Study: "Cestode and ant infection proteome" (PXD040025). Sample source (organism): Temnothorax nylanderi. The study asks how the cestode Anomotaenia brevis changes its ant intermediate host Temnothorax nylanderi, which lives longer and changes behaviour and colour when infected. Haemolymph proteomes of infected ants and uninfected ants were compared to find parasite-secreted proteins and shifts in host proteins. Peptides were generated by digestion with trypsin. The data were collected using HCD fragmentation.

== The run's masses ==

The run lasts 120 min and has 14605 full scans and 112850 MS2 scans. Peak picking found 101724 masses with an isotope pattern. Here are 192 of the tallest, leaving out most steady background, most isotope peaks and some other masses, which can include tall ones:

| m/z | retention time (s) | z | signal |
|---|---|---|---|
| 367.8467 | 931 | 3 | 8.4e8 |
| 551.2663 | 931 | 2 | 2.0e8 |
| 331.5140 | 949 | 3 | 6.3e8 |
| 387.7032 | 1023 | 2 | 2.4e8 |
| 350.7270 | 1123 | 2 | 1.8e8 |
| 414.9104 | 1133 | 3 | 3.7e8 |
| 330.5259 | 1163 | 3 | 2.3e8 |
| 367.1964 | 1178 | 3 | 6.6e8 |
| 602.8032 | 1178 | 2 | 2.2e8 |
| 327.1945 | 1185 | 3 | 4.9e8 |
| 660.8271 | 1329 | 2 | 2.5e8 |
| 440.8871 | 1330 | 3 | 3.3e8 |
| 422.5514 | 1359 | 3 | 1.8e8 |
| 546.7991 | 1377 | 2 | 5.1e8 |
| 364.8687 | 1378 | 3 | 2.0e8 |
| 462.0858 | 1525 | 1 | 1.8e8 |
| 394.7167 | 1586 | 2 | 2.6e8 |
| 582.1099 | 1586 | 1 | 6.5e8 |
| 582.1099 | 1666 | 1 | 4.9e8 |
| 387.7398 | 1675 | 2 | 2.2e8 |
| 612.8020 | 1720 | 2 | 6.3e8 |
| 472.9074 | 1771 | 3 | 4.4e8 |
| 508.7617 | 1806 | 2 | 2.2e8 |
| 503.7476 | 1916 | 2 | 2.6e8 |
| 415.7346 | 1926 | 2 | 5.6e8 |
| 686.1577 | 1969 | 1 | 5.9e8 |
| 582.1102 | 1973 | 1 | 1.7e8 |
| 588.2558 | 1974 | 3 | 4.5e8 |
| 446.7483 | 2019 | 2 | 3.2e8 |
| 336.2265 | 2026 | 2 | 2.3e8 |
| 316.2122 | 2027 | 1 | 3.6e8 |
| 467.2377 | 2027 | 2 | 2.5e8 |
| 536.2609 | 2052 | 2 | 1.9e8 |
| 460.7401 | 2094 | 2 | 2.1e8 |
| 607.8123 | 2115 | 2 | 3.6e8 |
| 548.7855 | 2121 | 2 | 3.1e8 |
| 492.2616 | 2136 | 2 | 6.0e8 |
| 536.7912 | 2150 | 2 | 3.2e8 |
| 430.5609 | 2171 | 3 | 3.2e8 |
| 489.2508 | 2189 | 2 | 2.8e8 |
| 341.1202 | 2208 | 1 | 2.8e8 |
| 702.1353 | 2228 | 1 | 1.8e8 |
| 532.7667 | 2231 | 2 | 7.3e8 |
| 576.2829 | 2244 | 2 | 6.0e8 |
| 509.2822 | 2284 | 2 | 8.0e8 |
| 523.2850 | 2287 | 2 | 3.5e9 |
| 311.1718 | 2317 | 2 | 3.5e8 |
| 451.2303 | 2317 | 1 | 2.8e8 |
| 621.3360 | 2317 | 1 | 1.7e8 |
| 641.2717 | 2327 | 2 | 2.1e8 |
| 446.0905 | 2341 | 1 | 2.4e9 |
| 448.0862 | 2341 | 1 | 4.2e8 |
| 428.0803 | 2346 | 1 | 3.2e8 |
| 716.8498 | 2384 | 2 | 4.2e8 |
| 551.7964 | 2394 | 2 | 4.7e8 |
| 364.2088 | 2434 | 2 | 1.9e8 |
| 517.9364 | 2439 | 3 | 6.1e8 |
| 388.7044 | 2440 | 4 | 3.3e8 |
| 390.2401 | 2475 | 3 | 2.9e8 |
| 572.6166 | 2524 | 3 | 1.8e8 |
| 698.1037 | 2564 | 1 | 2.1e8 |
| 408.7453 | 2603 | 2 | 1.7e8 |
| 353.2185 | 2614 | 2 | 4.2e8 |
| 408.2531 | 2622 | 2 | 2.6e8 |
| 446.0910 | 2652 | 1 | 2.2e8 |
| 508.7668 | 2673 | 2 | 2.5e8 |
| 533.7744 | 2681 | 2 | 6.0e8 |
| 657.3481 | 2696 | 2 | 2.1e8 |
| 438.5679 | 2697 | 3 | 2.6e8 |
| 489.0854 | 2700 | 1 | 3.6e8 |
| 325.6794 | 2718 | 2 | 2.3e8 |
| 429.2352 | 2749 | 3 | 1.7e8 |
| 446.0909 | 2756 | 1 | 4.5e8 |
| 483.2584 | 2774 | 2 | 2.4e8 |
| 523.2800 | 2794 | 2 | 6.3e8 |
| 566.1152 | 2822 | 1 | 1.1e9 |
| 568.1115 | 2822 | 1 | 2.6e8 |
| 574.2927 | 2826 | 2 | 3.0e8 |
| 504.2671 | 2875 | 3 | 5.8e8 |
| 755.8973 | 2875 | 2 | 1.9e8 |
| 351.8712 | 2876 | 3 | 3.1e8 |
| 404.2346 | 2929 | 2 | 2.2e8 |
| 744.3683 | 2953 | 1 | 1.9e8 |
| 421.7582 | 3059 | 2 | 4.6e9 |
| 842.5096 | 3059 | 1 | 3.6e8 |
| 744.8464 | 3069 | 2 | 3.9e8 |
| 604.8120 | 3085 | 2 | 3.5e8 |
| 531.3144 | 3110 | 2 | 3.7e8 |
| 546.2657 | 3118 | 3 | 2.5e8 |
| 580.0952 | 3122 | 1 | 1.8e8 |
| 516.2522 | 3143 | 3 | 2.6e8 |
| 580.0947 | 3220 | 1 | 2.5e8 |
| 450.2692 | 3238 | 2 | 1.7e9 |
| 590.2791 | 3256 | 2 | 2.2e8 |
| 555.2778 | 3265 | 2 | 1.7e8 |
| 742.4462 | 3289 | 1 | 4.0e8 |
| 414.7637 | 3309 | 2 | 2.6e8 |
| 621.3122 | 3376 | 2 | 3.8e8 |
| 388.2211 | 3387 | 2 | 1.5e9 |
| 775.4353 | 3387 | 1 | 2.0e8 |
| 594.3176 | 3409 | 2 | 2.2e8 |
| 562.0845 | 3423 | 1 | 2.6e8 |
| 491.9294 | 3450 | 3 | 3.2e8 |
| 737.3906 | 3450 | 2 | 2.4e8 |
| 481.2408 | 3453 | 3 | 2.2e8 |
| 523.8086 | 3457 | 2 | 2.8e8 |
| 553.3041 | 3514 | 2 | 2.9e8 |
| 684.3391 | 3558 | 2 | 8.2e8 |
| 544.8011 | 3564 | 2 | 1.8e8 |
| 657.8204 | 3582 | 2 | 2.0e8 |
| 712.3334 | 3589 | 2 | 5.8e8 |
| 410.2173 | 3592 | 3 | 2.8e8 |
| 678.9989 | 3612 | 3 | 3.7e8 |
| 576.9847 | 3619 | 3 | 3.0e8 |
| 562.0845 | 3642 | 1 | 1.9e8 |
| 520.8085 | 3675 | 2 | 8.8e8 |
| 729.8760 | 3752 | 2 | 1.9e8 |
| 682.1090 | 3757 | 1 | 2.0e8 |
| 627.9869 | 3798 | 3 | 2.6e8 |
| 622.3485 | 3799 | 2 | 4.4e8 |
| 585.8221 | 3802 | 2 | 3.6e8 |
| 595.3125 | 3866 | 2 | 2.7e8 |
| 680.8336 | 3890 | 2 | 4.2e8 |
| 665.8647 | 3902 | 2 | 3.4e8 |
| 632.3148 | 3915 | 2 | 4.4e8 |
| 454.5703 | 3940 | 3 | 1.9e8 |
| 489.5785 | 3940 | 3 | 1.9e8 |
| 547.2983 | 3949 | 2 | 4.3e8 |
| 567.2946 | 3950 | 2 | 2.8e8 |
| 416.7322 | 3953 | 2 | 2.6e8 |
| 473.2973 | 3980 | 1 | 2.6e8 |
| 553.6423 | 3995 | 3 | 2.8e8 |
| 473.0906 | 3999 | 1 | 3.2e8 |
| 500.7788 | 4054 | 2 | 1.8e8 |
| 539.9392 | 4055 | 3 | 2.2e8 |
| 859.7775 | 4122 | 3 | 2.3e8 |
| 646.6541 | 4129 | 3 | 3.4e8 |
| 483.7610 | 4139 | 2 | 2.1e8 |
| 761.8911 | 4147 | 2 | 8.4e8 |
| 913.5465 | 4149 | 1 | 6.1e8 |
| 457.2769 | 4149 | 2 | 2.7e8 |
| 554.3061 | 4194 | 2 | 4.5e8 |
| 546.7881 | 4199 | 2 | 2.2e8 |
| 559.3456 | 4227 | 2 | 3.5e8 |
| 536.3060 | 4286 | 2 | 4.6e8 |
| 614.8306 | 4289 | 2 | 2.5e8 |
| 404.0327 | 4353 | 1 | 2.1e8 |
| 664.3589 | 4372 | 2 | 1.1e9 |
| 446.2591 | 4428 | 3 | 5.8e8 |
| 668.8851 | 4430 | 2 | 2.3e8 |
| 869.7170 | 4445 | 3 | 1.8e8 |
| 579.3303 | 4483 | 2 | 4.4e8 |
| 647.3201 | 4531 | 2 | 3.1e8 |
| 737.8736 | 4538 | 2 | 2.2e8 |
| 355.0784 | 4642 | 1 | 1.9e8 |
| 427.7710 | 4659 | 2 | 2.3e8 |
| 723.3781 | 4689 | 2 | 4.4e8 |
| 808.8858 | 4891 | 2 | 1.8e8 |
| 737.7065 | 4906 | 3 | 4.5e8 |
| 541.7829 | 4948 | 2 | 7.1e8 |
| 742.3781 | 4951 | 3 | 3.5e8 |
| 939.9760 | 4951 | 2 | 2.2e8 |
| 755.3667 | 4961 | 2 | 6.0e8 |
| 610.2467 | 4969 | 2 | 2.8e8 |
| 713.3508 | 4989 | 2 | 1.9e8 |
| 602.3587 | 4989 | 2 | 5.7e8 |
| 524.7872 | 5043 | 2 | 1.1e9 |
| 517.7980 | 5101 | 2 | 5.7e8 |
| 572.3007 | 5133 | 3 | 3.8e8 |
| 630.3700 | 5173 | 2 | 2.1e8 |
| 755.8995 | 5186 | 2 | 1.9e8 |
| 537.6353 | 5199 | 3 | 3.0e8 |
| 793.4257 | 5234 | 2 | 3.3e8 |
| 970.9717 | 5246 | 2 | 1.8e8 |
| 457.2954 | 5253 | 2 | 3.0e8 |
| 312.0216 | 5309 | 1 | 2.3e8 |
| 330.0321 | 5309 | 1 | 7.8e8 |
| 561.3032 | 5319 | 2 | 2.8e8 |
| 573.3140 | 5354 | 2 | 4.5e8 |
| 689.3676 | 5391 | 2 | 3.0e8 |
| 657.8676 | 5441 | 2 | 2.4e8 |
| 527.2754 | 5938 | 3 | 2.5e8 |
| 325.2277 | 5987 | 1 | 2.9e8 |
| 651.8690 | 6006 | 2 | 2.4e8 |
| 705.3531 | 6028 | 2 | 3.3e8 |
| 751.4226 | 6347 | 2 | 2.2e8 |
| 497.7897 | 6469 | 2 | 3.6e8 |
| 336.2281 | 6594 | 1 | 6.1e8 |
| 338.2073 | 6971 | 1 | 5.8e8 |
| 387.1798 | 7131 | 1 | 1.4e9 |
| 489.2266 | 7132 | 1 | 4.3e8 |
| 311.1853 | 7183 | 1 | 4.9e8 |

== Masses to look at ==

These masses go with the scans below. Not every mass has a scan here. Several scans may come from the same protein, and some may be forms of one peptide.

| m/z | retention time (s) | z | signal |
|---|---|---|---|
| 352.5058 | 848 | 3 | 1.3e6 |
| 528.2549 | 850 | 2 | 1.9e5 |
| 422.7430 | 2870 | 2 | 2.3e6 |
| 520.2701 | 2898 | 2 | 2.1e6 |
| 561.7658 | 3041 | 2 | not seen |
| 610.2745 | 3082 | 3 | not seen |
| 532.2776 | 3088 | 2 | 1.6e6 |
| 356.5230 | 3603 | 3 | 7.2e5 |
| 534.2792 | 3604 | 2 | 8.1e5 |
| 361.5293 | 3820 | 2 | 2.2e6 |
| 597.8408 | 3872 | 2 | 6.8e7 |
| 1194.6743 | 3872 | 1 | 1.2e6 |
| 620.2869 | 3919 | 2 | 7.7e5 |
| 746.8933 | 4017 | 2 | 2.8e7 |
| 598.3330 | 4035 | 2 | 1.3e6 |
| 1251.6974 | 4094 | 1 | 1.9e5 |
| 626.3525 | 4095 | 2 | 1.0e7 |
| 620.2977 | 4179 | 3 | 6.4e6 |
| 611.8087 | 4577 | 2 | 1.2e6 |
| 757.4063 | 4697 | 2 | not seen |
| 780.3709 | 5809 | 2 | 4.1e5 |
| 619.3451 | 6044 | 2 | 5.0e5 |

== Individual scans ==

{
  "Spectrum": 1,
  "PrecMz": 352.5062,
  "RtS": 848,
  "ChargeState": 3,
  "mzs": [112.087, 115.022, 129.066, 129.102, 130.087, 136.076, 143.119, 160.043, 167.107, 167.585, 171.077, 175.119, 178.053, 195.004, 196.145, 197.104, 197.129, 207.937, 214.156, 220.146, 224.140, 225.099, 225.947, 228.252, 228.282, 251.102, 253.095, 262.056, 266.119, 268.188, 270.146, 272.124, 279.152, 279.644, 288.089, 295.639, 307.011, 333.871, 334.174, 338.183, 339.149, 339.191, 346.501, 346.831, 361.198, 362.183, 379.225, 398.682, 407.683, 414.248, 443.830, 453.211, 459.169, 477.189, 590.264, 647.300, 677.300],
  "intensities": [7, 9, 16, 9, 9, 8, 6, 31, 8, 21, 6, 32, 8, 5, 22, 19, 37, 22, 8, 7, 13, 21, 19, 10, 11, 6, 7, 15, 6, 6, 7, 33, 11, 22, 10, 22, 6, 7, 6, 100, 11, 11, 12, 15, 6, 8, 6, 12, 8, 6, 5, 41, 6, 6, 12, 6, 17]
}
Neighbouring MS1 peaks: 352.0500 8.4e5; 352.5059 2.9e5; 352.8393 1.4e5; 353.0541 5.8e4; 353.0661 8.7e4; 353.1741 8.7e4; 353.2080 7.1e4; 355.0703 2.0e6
ID: QIHSHDYR, 0.99
Protein: Flavin-containing monooxygenase (LOC112462726, A0A6J1QPP3, Temnothorax curvispinosus)
Labelled peaks: 112.09 [Imm-R-NH3], 136.08 [Imm-Y], 175.12 [y1], 214.16 [a2], 224.14 [b2-H2O], 272.12 [y6³⁺], 295.64 [y4²⁺], 338.18 [y2], 339.15 [y5²⁺], 346.50 [precursor-H2O³⁺], 346.83 [precursor-NH3³⁺], 361.20 [b3-H2O], 362.18 [b3-NH3], 398.68 [y6-H2O²⁺], 407.68 [y6²⁺], 453.21 [y3], 590.26 [y4], 677.30 [y5]

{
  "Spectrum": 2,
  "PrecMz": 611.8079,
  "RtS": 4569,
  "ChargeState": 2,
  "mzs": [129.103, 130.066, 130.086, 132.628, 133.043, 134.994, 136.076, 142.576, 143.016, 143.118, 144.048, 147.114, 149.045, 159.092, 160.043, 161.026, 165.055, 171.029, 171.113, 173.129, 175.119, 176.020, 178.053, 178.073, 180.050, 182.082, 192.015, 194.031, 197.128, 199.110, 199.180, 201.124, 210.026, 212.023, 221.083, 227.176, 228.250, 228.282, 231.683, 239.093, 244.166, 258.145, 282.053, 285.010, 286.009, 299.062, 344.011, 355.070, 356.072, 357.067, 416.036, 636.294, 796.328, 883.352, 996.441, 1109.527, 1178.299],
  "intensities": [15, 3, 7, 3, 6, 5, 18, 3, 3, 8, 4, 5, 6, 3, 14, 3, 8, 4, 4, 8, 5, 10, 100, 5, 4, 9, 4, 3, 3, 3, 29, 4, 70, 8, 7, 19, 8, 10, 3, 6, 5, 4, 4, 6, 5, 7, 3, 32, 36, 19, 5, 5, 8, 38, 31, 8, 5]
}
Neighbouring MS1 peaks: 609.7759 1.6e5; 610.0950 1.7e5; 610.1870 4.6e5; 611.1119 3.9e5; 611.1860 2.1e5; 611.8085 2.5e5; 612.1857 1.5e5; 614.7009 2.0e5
ID: ILISC[Carbamidomethyl]C[Carbamidomethyl]GPFR, 0.95
Protein: Saccharopine dehydrogenase NADP binding domain-containing protein (DBV15_00723, A0A4S2KSQ9, Temnothorax longispinosus)
Labelled peaks: 133.04 [Imm-C(cam)], 175.12 [y1], 199.18 [a2], 227.18 [b2], 636.29 [y5], 796.33 [y6], 883.35 [y7], 996.44 [y8], 1109.53 [y9]

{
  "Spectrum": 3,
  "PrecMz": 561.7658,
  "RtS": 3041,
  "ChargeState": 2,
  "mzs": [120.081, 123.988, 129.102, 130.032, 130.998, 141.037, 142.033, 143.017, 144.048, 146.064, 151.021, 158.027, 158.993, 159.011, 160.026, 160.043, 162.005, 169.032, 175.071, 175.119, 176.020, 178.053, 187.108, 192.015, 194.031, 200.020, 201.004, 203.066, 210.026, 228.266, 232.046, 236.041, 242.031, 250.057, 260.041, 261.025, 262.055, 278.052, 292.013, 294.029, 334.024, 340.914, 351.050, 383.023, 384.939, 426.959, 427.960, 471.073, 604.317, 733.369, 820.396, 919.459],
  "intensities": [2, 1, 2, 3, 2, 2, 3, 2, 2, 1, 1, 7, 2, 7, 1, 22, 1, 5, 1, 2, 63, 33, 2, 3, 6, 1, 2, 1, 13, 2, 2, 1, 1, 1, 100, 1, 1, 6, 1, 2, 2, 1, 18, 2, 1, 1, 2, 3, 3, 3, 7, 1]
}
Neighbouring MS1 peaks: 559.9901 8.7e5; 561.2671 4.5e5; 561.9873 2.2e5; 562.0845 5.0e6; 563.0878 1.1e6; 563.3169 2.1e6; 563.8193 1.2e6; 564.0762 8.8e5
ID: SDVSEGWSVR at M+1, 0.75; or none of these, 0.25
Protein: Saccharopine dehydrogenase NADP binding domain-containing protein (DBV15_00723, A0A4S2KSQ9, Temnothorax longispinosus), if the peptide is right
Labelled peaks: 175.07 [a2], 175.12 [y1], 203.07 [b2], 604.32 [y5], 733.37 [y6], 820.40 [y7], 919.46 [y8]

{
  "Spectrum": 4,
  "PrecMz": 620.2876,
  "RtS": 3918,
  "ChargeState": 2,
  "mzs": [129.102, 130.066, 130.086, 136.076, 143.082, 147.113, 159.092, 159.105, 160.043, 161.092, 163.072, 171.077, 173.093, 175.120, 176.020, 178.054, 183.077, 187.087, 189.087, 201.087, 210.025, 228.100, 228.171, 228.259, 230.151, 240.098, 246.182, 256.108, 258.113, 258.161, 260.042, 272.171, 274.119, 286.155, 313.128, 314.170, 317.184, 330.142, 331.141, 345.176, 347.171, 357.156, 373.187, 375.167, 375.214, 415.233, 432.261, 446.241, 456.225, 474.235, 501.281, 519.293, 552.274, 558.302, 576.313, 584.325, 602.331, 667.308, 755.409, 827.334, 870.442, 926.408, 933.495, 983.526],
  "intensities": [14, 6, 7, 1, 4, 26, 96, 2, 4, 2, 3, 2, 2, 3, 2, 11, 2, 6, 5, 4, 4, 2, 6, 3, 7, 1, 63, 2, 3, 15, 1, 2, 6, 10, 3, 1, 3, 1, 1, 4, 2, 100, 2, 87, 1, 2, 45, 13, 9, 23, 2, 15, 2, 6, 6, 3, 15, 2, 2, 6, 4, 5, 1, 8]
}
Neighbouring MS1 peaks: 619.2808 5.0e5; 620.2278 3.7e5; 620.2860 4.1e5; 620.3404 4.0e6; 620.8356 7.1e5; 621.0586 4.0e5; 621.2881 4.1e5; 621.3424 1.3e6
ID: EAIVC[Carbamidomethyl]DFTER, 0.90
Protein: Calcyclin-binding protein (LOC112451889, A0A6J1PDG2, Temnothorax curvispinosus)
Labelled peaks: 173.09 [a2], 175.12 [y1], 183.08 [b2-H2O], 201.09 [b2], 286.16 [y2-H2O], 314.17 [b3], 552.27 [y4], 667.31 [y5], 827.33 [y6], 926.41 [y7]

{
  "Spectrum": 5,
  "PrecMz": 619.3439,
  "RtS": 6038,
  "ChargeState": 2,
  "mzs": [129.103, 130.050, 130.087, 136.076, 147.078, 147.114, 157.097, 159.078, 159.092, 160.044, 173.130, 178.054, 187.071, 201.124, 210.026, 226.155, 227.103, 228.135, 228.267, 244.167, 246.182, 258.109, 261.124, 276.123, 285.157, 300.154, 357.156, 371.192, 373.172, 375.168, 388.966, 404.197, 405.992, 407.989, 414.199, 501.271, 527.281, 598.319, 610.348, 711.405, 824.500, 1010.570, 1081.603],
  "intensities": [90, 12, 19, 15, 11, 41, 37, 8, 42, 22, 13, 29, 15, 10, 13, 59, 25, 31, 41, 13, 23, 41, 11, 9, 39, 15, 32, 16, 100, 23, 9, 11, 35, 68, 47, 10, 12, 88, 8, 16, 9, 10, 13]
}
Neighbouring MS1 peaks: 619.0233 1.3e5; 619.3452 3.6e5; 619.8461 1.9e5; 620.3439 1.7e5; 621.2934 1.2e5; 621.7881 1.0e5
ID: [Carbamyl]-LAGELLPKPEQ, 0.90
Protein: Probable serine/threonine-protein kinase kinX (LOC112459079, A0A6J1QDG5, Temnothorax curvispinosus)
Labelled peaks: 129.10 [a1], 130.05 [y1-NH3], 147.08 [y1], 157.10 [b1], 159.08 [GE-CO internal], 187.07 [GE internal], 226.16 [PK internal], 227.10 [PE internal], 228.14 [b2], 258.11 [y2-H2O], 276.12 [y2], 285.16 [b3], 300.15 [GEL internal], 371.19 [AGEL internal], 373.17 [y3], 414.20 [b4], 501.27 [y4], 527.28 [b5], 598.32 [y5], 610.35 [precursor-H2O²⁺], 711.41 [y6], 824.50 [y7], 1010.57 [y9], 1081.60 [y10]

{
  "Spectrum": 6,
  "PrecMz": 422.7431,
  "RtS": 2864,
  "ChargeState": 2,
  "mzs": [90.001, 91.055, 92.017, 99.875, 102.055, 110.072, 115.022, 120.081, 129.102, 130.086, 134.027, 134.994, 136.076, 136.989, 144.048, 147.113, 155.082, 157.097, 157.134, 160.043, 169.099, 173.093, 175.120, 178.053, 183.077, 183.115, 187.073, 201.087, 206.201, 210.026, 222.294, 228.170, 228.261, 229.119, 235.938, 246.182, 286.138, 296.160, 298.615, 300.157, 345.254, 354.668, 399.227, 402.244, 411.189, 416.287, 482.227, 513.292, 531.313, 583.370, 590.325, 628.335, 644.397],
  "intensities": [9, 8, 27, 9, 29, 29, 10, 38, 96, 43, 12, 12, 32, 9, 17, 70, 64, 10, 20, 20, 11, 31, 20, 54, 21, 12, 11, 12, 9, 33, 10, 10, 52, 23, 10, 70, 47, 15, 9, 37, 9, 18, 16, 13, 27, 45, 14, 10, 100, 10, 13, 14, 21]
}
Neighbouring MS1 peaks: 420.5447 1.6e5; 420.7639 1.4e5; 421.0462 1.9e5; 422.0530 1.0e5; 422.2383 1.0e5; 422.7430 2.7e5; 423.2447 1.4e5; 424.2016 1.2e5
ID: EALDAVVK, 0.98
Protein: Saccharopine dehydrogenase NADP binding domain-containing protein (DBV15_00723, A0A4S2KSQ9, Temnothorax longispinosus)
Labelled peaks: 102.06 [a1], 129.10 [y1-H2O], 130.09 [y1-NH3], 147.11 [y1], 173.09 [a2], 183.08 [b2-H2O], 201.09 [b2], 228.17 [y2-H2O], 246.18 [y2], 286.14 [DAV internal], 296.16 [b3-H2O], 300.16 [ALD internal], 345.25 [y3], 399.23 [LDAV internal], 411.19 [b4-H2O], 416.29 [y4], 482.23 [b5-H2O], 531.31 [y5], 644.40 [y6]

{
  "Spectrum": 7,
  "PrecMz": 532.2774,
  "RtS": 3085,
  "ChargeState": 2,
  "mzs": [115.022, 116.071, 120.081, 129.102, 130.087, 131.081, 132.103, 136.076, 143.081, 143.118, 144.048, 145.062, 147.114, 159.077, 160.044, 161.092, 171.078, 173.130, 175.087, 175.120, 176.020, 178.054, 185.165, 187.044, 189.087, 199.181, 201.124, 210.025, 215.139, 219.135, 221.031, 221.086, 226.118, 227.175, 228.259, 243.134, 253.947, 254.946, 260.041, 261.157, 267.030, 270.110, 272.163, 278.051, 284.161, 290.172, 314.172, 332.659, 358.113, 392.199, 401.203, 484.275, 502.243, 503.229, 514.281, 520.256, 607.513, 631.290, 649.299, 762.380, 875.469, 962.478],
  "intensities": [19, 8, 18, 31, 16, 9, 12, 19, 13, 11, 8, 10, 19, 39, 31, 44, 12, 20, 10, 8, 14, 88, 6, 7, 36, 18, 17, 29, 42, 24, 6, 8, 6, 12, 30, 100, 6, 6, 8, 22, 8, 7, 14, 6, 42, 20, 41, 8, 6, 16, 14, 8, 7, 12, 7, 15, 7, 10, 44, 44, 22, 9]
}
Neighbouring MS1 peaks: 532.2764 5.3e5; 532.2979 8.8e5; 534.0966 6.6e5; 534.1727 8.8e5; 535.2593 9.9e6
ID: TSLIEQMNK, 0.99
Protein: Saccharopine dehydrogenase NADP binding domain-containing protein (DBV15_00723, A0A4S2KSQ9, Temnothorax longispinosus)
Labelled peaks: 129.10 [y1-H2O], 130.09 [y1-NH3], 147.11 [y1], 161.09 [a2], 171.08 [b2-H2O], 189.09 [b2], 261.16 [y2], 284.16 [b3-H2O], 392.20 [y3], 484.28 [LIEQ internal], 502.24 [y4-H2O], 503.23 [y4-NH3], 520.26 [y4], 631.29 [y5-H2O], 649.30 [y5], 762.38 [y6], 875.47 [y7]

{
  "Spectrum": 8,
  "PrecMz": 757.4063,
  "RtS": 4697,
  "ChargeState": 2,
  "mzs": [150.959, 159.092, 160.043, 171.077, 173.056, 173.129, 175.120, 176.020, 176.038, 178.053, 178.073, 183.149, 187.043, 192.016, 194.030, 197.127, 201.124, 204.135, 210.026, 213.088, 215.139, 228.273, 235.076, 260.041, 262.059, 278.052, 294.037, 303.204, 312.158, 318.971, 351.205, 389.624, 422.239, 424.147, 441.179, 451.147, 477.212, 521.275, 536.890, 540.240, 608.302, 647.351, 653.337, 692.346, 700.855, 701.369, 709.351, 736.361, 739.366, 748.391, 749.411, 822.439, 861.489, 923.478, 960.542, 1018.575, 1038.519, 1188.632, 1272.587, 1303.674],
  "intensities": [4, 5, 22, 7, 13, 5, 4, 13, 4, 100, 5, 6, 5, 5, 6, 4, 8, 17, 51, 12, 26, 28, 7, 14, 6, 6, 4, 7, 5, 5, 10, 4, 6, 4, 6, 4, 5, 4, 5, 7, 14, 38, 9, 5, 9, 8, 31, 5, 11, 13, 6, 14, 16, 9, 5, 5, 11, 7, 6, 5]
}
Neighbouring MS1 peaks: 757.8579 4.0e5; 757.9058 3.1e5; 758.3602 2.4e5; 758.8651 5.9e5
ID: IPDNGGVLTPGAAFGK, 0.99
Protein: Saccharopine dehydrogenase NADP binding domain-containing protein (DBV15_00723, A0A4S2KSQ9, Temnothorax longispinosus)
Labelled peaks: 183.15 [a2], 204.14 [y2], 351.21 [y3], 422.24 [y4], 540.24 [PDNGGV internal], 647.35 [y7], 653.34 [b7], 692.35 [y15-NH3²⁺], 700.86 [y15²⁺], 748.39 [y8], 861.49 [y9], 960.54 [y10], 1188.63 [y13], 1303.67 [y14]

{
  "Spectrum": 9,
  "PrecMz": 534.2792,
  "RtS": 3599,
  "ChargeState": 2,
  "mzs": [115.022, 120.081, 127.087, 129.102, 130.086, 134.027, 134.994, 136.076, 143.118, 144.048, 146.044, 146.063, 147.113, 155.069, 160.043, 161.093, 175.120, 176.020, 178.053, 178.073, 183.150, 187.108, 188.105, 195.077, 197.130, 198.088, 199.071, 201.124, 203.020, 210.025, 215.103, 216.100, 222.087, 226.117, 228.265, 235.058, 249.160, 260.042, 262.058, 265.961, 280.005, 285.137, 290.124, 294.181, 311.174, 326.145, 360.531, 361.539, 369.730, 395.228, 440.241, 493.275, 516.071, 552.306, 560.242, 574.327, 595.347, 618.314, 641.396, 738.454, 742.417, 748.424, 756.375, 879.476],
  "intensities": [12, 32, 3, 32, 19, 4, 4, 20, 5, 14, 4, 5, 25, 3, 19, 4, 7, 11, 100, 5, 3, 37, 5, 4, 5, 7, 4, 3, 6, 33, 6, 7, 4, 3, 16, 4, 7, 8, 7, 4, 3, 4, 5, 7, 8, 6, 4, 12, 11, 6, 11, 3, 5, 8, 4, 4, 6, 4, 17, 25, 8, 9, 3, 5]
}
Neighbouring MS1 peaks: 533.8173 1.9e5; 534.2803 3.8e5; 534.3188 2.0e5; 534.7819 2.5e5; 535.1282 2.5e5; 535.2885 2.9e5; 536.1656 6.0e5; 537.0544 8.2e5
ID: STHFSITFK, 0.99
Protein: a variant or close relative of Saccharopine dehydrogenase NADP binding domain-containing protein (DBV15_00723, A0A4S2KSQ9, Temnothorax longispinosus)
Labelled peaks: 120.08 [Imm-F], 129.10 [y1-H2O], 130.09 [y1-NH3], 147.11 [y1], 161.09 [a2], 294.18 [y2], 326.15 [b3], 395.23 [y3], 440.24 [y7²⁺], 560.24 [b5], 595.35 [y5], 742.42 [y6], 756.38 [b7-H2O], 879.48 [y7]

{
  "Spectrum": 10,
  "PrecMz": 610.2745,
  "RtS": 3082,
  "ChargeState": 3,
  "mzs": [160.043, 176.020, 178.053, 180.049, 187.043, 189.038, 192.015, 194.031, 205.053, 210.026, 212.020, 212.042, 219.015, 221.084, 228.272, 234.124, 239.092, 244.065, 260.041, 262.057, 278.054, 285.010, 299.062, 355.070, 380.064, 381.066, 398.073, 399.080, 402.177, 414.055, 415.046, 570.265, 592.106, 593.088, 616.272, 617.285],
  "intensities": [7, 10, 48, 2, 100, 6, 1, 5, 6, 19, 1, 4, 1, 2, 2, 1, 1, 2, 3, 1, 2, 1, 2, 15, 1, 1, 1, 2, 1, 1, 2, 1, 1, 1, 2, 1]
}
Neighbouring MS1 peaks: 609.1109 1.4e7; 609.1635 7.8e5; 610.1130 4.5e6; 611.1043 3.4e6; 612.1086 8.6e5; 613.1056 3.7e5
ID: THYVDVTGEEQFM[Oxidation]EK, 0.55; or none of these, 0.45
Protein: Saccharopine dehydrogenase NADP binding domain-containing protein (DBV15_00723, A0A4S2KSQ9, Temnothorax longispinosus), if the peptide is right
Labelled peaks: 402.18 [b3], 570.27 [y4], 616.27 [b5]

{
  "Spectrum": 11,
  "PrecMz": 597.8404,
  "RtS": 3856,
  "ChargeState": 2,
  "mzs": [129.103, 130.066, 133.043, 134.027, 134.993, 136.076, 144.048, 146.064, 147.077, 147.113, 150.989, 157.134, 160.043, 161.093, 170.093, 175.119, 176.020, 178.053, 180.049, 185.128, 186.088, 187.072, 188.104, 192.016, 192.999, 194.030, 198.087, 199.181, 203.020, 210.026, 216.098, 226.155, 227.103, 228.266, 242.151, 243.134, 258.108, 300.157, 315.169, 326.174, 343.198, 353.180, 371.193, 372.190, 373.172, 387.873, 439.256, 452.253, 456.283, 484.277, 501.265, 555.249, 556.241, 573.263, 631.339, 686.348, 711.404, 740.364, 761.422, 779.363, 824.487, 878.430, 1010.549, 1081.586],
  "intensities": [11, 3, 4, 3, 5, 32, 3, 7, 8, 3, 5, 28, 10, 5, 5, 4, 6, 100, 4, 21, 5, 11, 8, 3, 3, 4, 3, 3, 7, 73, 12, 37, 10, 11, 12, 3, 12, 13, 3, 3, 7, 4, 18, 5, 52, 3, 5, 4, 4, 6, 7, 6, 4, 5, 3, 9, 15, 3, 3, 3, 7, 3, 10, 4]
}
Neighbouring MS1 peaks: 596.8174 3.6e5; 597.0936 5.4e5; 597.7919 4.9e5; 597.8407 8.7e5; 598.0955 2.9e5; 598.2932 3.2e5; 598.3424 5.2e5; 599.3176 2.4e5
Against scan 5, the neutral mass is about 43.01 Da lighter. Recurring here: that scan's y1, y3, y4, y6, y7, y9 and y10. Moved by the same mass: that scan's b2 to 185.13, b3 to 242.15, b4 to 371.19, b5 to 484.28.
ID: LAGELLPKPEQ, 0.99
Protein: Probable serine/threonine-protein kinase kinX (LOC112459079, A0A6J1QDG5, Temnothorax curvispinosus)
Labelled peaks: 147.08 [y1], 157.13 [a2], 185.13 [b2], 242.15 [b3], 258.11 [y2-H2O], 300.16 [GEL internal], 343.20 [a4], 353.18 [b4-H2O], 371.19 [b4], 373.17 [y3], 452.25 [PKPE internal], 456.28 [a5], 484.28 [b5], 501.27 [y4], 711.40 [y6], 824.49 [y7], 1010.55 [y9], 1081.59 [y10]

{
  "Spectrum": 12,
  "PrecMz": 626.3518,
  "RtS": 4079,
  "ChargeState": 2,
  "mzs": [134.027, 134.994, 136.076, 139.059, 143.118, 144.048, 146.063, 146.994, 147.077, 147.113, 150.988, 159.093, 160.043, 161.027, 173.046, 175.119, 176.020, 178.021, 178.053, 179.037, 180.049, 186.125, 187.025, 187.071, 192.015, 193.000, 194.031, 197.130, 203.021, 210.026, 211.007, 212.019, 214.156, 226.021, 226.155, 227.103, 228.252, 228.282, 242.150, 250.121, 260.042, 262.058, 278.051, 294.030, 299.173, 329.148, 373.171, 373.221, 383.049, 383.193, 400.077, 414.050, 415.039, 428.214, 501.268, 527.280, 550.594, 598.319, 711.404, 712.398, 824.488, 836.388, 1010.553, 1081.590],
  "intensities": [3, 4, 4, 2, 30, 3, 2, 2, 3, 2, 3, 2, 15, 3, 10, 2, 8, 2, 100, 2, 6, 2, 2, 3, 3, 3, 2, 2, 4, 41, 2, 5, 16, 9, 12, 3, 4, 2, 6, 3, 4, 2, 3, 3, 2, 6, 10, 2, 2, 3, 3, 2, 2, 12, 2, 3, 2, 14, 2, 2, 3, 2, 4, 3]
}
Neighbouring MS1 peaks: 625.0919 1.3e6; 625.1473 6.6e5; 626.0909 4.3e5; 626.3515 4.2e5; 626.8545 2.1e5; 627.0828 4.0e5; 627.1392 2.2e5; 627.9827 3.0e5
Against scan 11, the neutral mass is about 57.02 Da heavier. Recurring here: that scan's y1, y3, y4, y6, y7, y9 and y10. Shifted by that mass: that scan's b2 to 242.15, b3 to 299.17, b4 to 428.21.
ID: [Carbamidomethyl]-LAGELLPKPEQ, 0.90
Protein: Probable serine/threonine-protein kinase kinX (LOC112459079, A0A6J1QDG5, Temnothorax curvispinosus)
Labelled peaks: 143.12 [a1], 147.08 [y1], 214.16 [a2], 242.15 [b2], 299.17 [b3], 373.17 [y3], 428.21 [b4], 501.27 [y4], 598.32 [y5], 711.40 [y6], 824.49 [y7], 1010.55 [y9], 1081.59 [y10]

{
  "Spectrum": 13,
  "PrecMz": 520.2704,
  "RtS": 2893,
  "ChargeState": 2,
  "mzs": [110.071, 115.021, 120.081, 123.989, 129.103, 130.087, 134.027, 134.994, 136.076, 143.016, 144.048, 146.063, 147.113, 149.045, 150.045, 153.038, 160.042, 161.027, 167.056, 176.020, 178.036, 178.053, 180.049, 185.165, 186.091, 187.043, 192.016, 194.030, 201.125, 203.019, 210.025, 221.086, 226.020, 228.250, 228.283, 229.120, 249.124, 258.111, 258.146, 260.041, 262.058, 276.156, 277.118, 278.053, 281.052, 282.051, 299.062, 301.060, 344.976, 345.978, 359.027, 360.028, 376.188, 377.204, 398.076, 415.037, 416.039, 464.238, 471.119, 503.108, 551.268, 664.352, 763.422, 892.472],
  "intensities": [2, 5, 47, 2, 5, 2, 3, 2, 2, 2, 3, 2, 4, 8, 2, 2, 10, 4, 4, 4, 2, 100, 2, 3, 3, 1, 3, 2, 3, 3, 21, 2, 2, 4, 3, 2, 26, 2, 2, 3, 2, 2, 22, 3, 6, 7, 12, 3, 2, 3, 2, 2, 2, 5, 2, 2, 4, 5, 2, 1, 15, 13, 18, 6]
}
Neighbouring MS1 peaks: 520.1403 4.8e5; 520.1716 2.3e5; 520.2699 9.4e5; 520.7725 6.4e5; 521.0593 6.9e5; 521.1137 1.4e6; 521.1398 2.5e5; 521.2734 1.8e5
ID: FEVISSTEK, 0.99
Protein: Saccharopine dehydrogenase NADP binding domain-containing protein (DBV15_00723, A0A4S2KSQ9, Temnothorax longispinosus)
Labelled peaks: 120.08 [Imm-F], 129.10 [y1-H2O], 130.09 [y1-NH3], 147.11 [y1], 249.12 [a2], 258.15 [y2-H2O], 276.16 [y2], 277.12 [b2], 376.19 [b3], 377.20 [y3], 464.24 [y4], 551.27 [y5], 664.35 [y6], 763.42 [y7], 892.47 [y8]

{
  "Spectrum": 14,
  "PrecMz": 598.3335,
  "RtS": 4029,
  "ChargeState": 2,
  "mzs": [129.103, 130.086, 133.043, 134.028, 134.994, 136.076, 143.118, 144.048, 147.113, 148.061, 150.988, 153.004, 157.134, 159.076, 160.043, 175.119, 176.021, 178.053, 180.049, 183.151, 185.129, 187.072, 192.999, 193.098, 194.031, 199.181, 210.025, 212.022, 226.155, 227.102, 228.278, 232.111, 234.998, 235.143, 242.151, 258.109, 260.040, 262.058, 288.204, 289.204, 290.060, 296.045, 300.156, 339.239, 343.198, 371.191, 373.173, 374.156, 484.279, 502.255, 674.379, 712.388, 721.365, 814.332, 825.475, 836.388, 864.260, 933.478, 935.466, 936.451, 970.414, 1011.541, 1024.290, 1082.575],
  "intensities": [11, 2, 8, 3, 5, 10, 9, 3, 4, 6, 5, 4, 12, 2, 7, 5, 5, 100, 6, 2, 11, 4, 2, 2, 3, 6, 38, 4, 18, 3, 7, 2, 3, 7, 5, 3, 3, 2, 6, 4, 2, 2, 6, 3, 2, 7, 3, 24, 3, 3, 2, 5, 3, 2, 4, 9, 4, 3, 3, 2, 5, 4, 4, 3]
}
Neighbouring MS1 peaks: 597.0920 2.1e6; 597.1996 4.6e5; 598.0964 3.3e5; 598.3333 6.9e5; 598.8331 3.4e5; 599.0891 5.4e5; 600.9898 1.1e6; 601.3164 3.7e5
Compared with scan 11, this peptide measures about 0.99 Da heavier. Recurring here: that scan's b2, b3, b4 and b5. Moved by the same mass: that scan's y1 to 148.06, y3 to 374.16, y4 to 502.26, y6 to 712.39, y7 to 825.48.
ID: LAGELLPKPEQ[Deamidated], 0.99
Protein: Probable serine/threonine-protein kinase kinX (LOC112459079, A0A6J1QDG5, Temnothorax curvispinosus)
Labelled peaks: 148.06 [y1], 157.13 [a2], 185.13 [b2], 242.15 [b3], 258.11 [AGE internal], 300.16 [y5²⁺], 339.24 [LPK internal], 343.20 [a4], 371.19 [b4], 374.16 [y3], 484.28 [b5], 502.26 [y4], 712.39 [y6], 825.48 [y7], 1011.54 [y9], 1082.58 [y10]

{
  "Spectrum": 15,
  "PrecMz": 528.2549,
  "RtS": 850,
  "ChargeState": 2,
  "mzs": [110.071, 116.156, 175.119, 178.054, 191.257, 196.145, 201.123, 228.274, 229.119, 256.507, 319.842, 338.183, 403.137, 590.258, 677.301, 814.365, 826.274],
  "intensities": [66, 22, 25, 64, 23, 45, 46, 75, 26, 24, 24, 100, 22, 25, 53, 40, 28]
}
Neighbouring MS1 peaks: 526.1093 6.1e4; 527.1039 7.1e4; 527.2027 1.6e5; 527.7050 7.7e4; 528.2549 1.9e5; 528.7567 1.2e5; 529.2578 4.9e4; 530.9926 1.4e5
Same neutral mass as scan 1, in a different charge state and at about the same time. Recurring here: scan 1's y1, y2 and y5.
ID: QIHSHDYR, 0.99
Protein: Flavin-containing monooxygenase (LOC112462726, A0A6J1QPP3, Temnothorax curvispinosus)
Labelled peaks: 110.07 [Imm-H], 175.12 [y1], 338.18 [y2], 677.30 [y5], 814.37 [y6]

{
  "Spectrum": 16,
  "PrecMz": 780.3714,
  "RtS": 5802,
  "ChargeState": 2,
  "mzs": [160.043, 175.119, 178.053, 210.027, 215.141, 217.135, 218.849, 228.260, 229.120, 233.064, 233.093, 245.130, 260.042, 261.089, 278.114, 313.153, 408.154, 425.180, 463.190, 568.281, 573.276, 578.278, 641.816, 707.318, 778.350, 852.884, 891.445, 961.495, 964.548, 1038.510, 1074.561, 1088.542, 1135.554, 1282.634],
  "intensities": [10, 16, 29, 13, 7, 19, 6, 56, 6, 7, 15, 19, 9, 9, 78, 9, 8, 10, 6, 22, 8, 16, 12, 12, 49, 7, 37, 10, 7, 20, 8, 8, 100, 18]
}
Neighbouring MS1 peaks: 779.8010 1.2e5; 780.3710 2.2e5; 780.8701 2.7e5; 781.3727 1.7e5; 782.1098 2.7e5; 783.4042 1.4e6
ID: YNFPFLAESC[Carbamidomethyl]GVR, 0.99
Protein: Flavin-containing monooxygenase (LOC112462726, A0A6J1QPP3, Temnothorax curvispinosus)
Labelled peaks: 175.12 [y1], 217.14 [FP-CO internal], 245.13 [FP internal], 261.09 [b2-NH3], 278.11 [b2], 408.15 [b3-NH3], 425.18 [b3], 568.28 [y10²⁺], 578.28 [y5], 641.82 [y11²⁺], 707.32 [y6], 778.35 [y7], 891.45 [y8], 1038.51 [y9], 1135.55 [y10], 1282.63 [y11]

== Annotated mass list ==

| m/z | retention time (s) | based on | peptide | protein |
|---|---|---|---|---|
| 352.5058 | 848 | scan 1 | QIHSHDYR | Flavin-containing monooxygenase (A0A6J1QPP3) |
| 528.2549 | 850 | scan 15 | QIHSHDYR | Flavin-containing monooxygenase (A0A6J1QPP3) |
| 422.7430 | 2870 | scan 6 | EALDAVVK | Saccharopine dehydrogenase NADP binding domain-containing protein (A0A4S2KSQ9) |
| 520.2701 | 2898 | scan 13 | FEVISSTEK | Saccharopine dehydrogenase NADP binding domain-containing protein (A0A4S2KSQ9) |
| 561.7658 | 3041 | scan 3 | SDVSEGWSVR at M+1 (uncertain) | Saccharopine dehydrogenase NADP binding domain-containing protein (A0A4S2KSQ9), if the peptide is right |
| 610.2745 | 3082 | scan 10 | THYVDVTGEEQFM[Oxidation]EK (uncertain) | Saccharopine dehydrogenase NADP binding domain-containing protein (A0A4S2KSQ9), if the peptide is right |
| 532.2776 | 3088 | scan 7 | TSLIEQMNK | Saccharopine dehydrogenase NADP binding domain-containing protein (A0A4S2KSQ9) |
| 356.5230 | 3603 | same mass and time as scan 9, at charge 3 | STHFSITFK | a variant or close relative of Saccharopine dehydrogenase NADP binding domain-containing protein (A0A4S2KSQ9) |
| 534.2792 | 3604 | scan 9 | STHFSITFK | a variant or close relative of Saccharopine dehydrogenase NADP binding domain-containing protein (A0A4S2KSQ9) |
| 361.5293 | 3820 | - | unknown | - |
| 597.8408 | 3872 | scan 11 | LAGELLPKPEQ | Probable serine/threonine-protein kinase kinX (A0A6J1QDG5) |
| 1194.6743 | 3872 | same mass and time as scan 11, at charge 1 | LAGELLPKPEQ | Probable serine/threonine-protein kinase kinX (A0A6J1QDG5) |
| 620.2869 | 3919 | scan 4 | EAIVC[Carbamidomethyl]DFTER | Calcyclin-binding protein (A0A6J1PDG2) |
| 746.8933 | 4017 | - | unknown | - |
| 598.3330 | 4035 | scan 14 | LAGELLPKPEQ[Deamidated] | Probable serine/threonine-protein kinase kinX (A0A6J1QDG5) |
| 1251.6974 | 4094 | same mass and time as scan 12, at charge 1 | [Carbamidomethyl]-LAGELLPKPEQ | Probable serine/threonine-protein kinase kinX (A0A6J1QDG5) |
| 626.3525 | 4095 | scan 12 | [Carbamidomethyl]-LAGELLPKPEQ | Probable serine/threonine-protein kinase kinX (A0A6J1QDG5) |
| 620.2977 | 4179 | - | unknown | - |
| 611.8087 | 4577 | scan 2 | ILISC[Carbamidomethyl]C[Carbamidomethyl]GPFR | Saccharopine dehydrogenase NADP binding domain-containing protein (A0A4S2KSQ9) |
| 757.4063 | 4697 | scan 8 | IPDNGGVLTPGAAFGK | Saccharopine dehydrogenase NADP binding domain-containing protein (A0A4S2KSQ9) |
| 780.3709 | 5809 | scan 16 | YNFPFLAESC[Carbamidomethyl]GVR | Flavin-containing monooxygenase (A0A6J1QPP3) |
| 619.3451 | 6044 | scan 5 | [Carbamyl]-LAGELLPKPEQ | Probable serine/threonine-protein kinase kinX (A0A6J1QDG5) |

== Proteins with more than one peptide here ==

- Scans 1, 15 and 16: 2 peptides of Flavin-containing monooxygenase (LOC112462726, A0A6J1QPP3, Temnothorax curvispinosus). These scans cover residues 173-180 and 266-278 of its 419 residues.
- Scans 2, 6, 7, 8, 9 and 13: 6 peptides of Saccharopine dehydrogenase NADP binding domain-containing protein (DBV15_00723, A0A4S2KSQ9, Temnothorax longispinosus) or of its close relatives. Scans 3 and 10 may belong here too.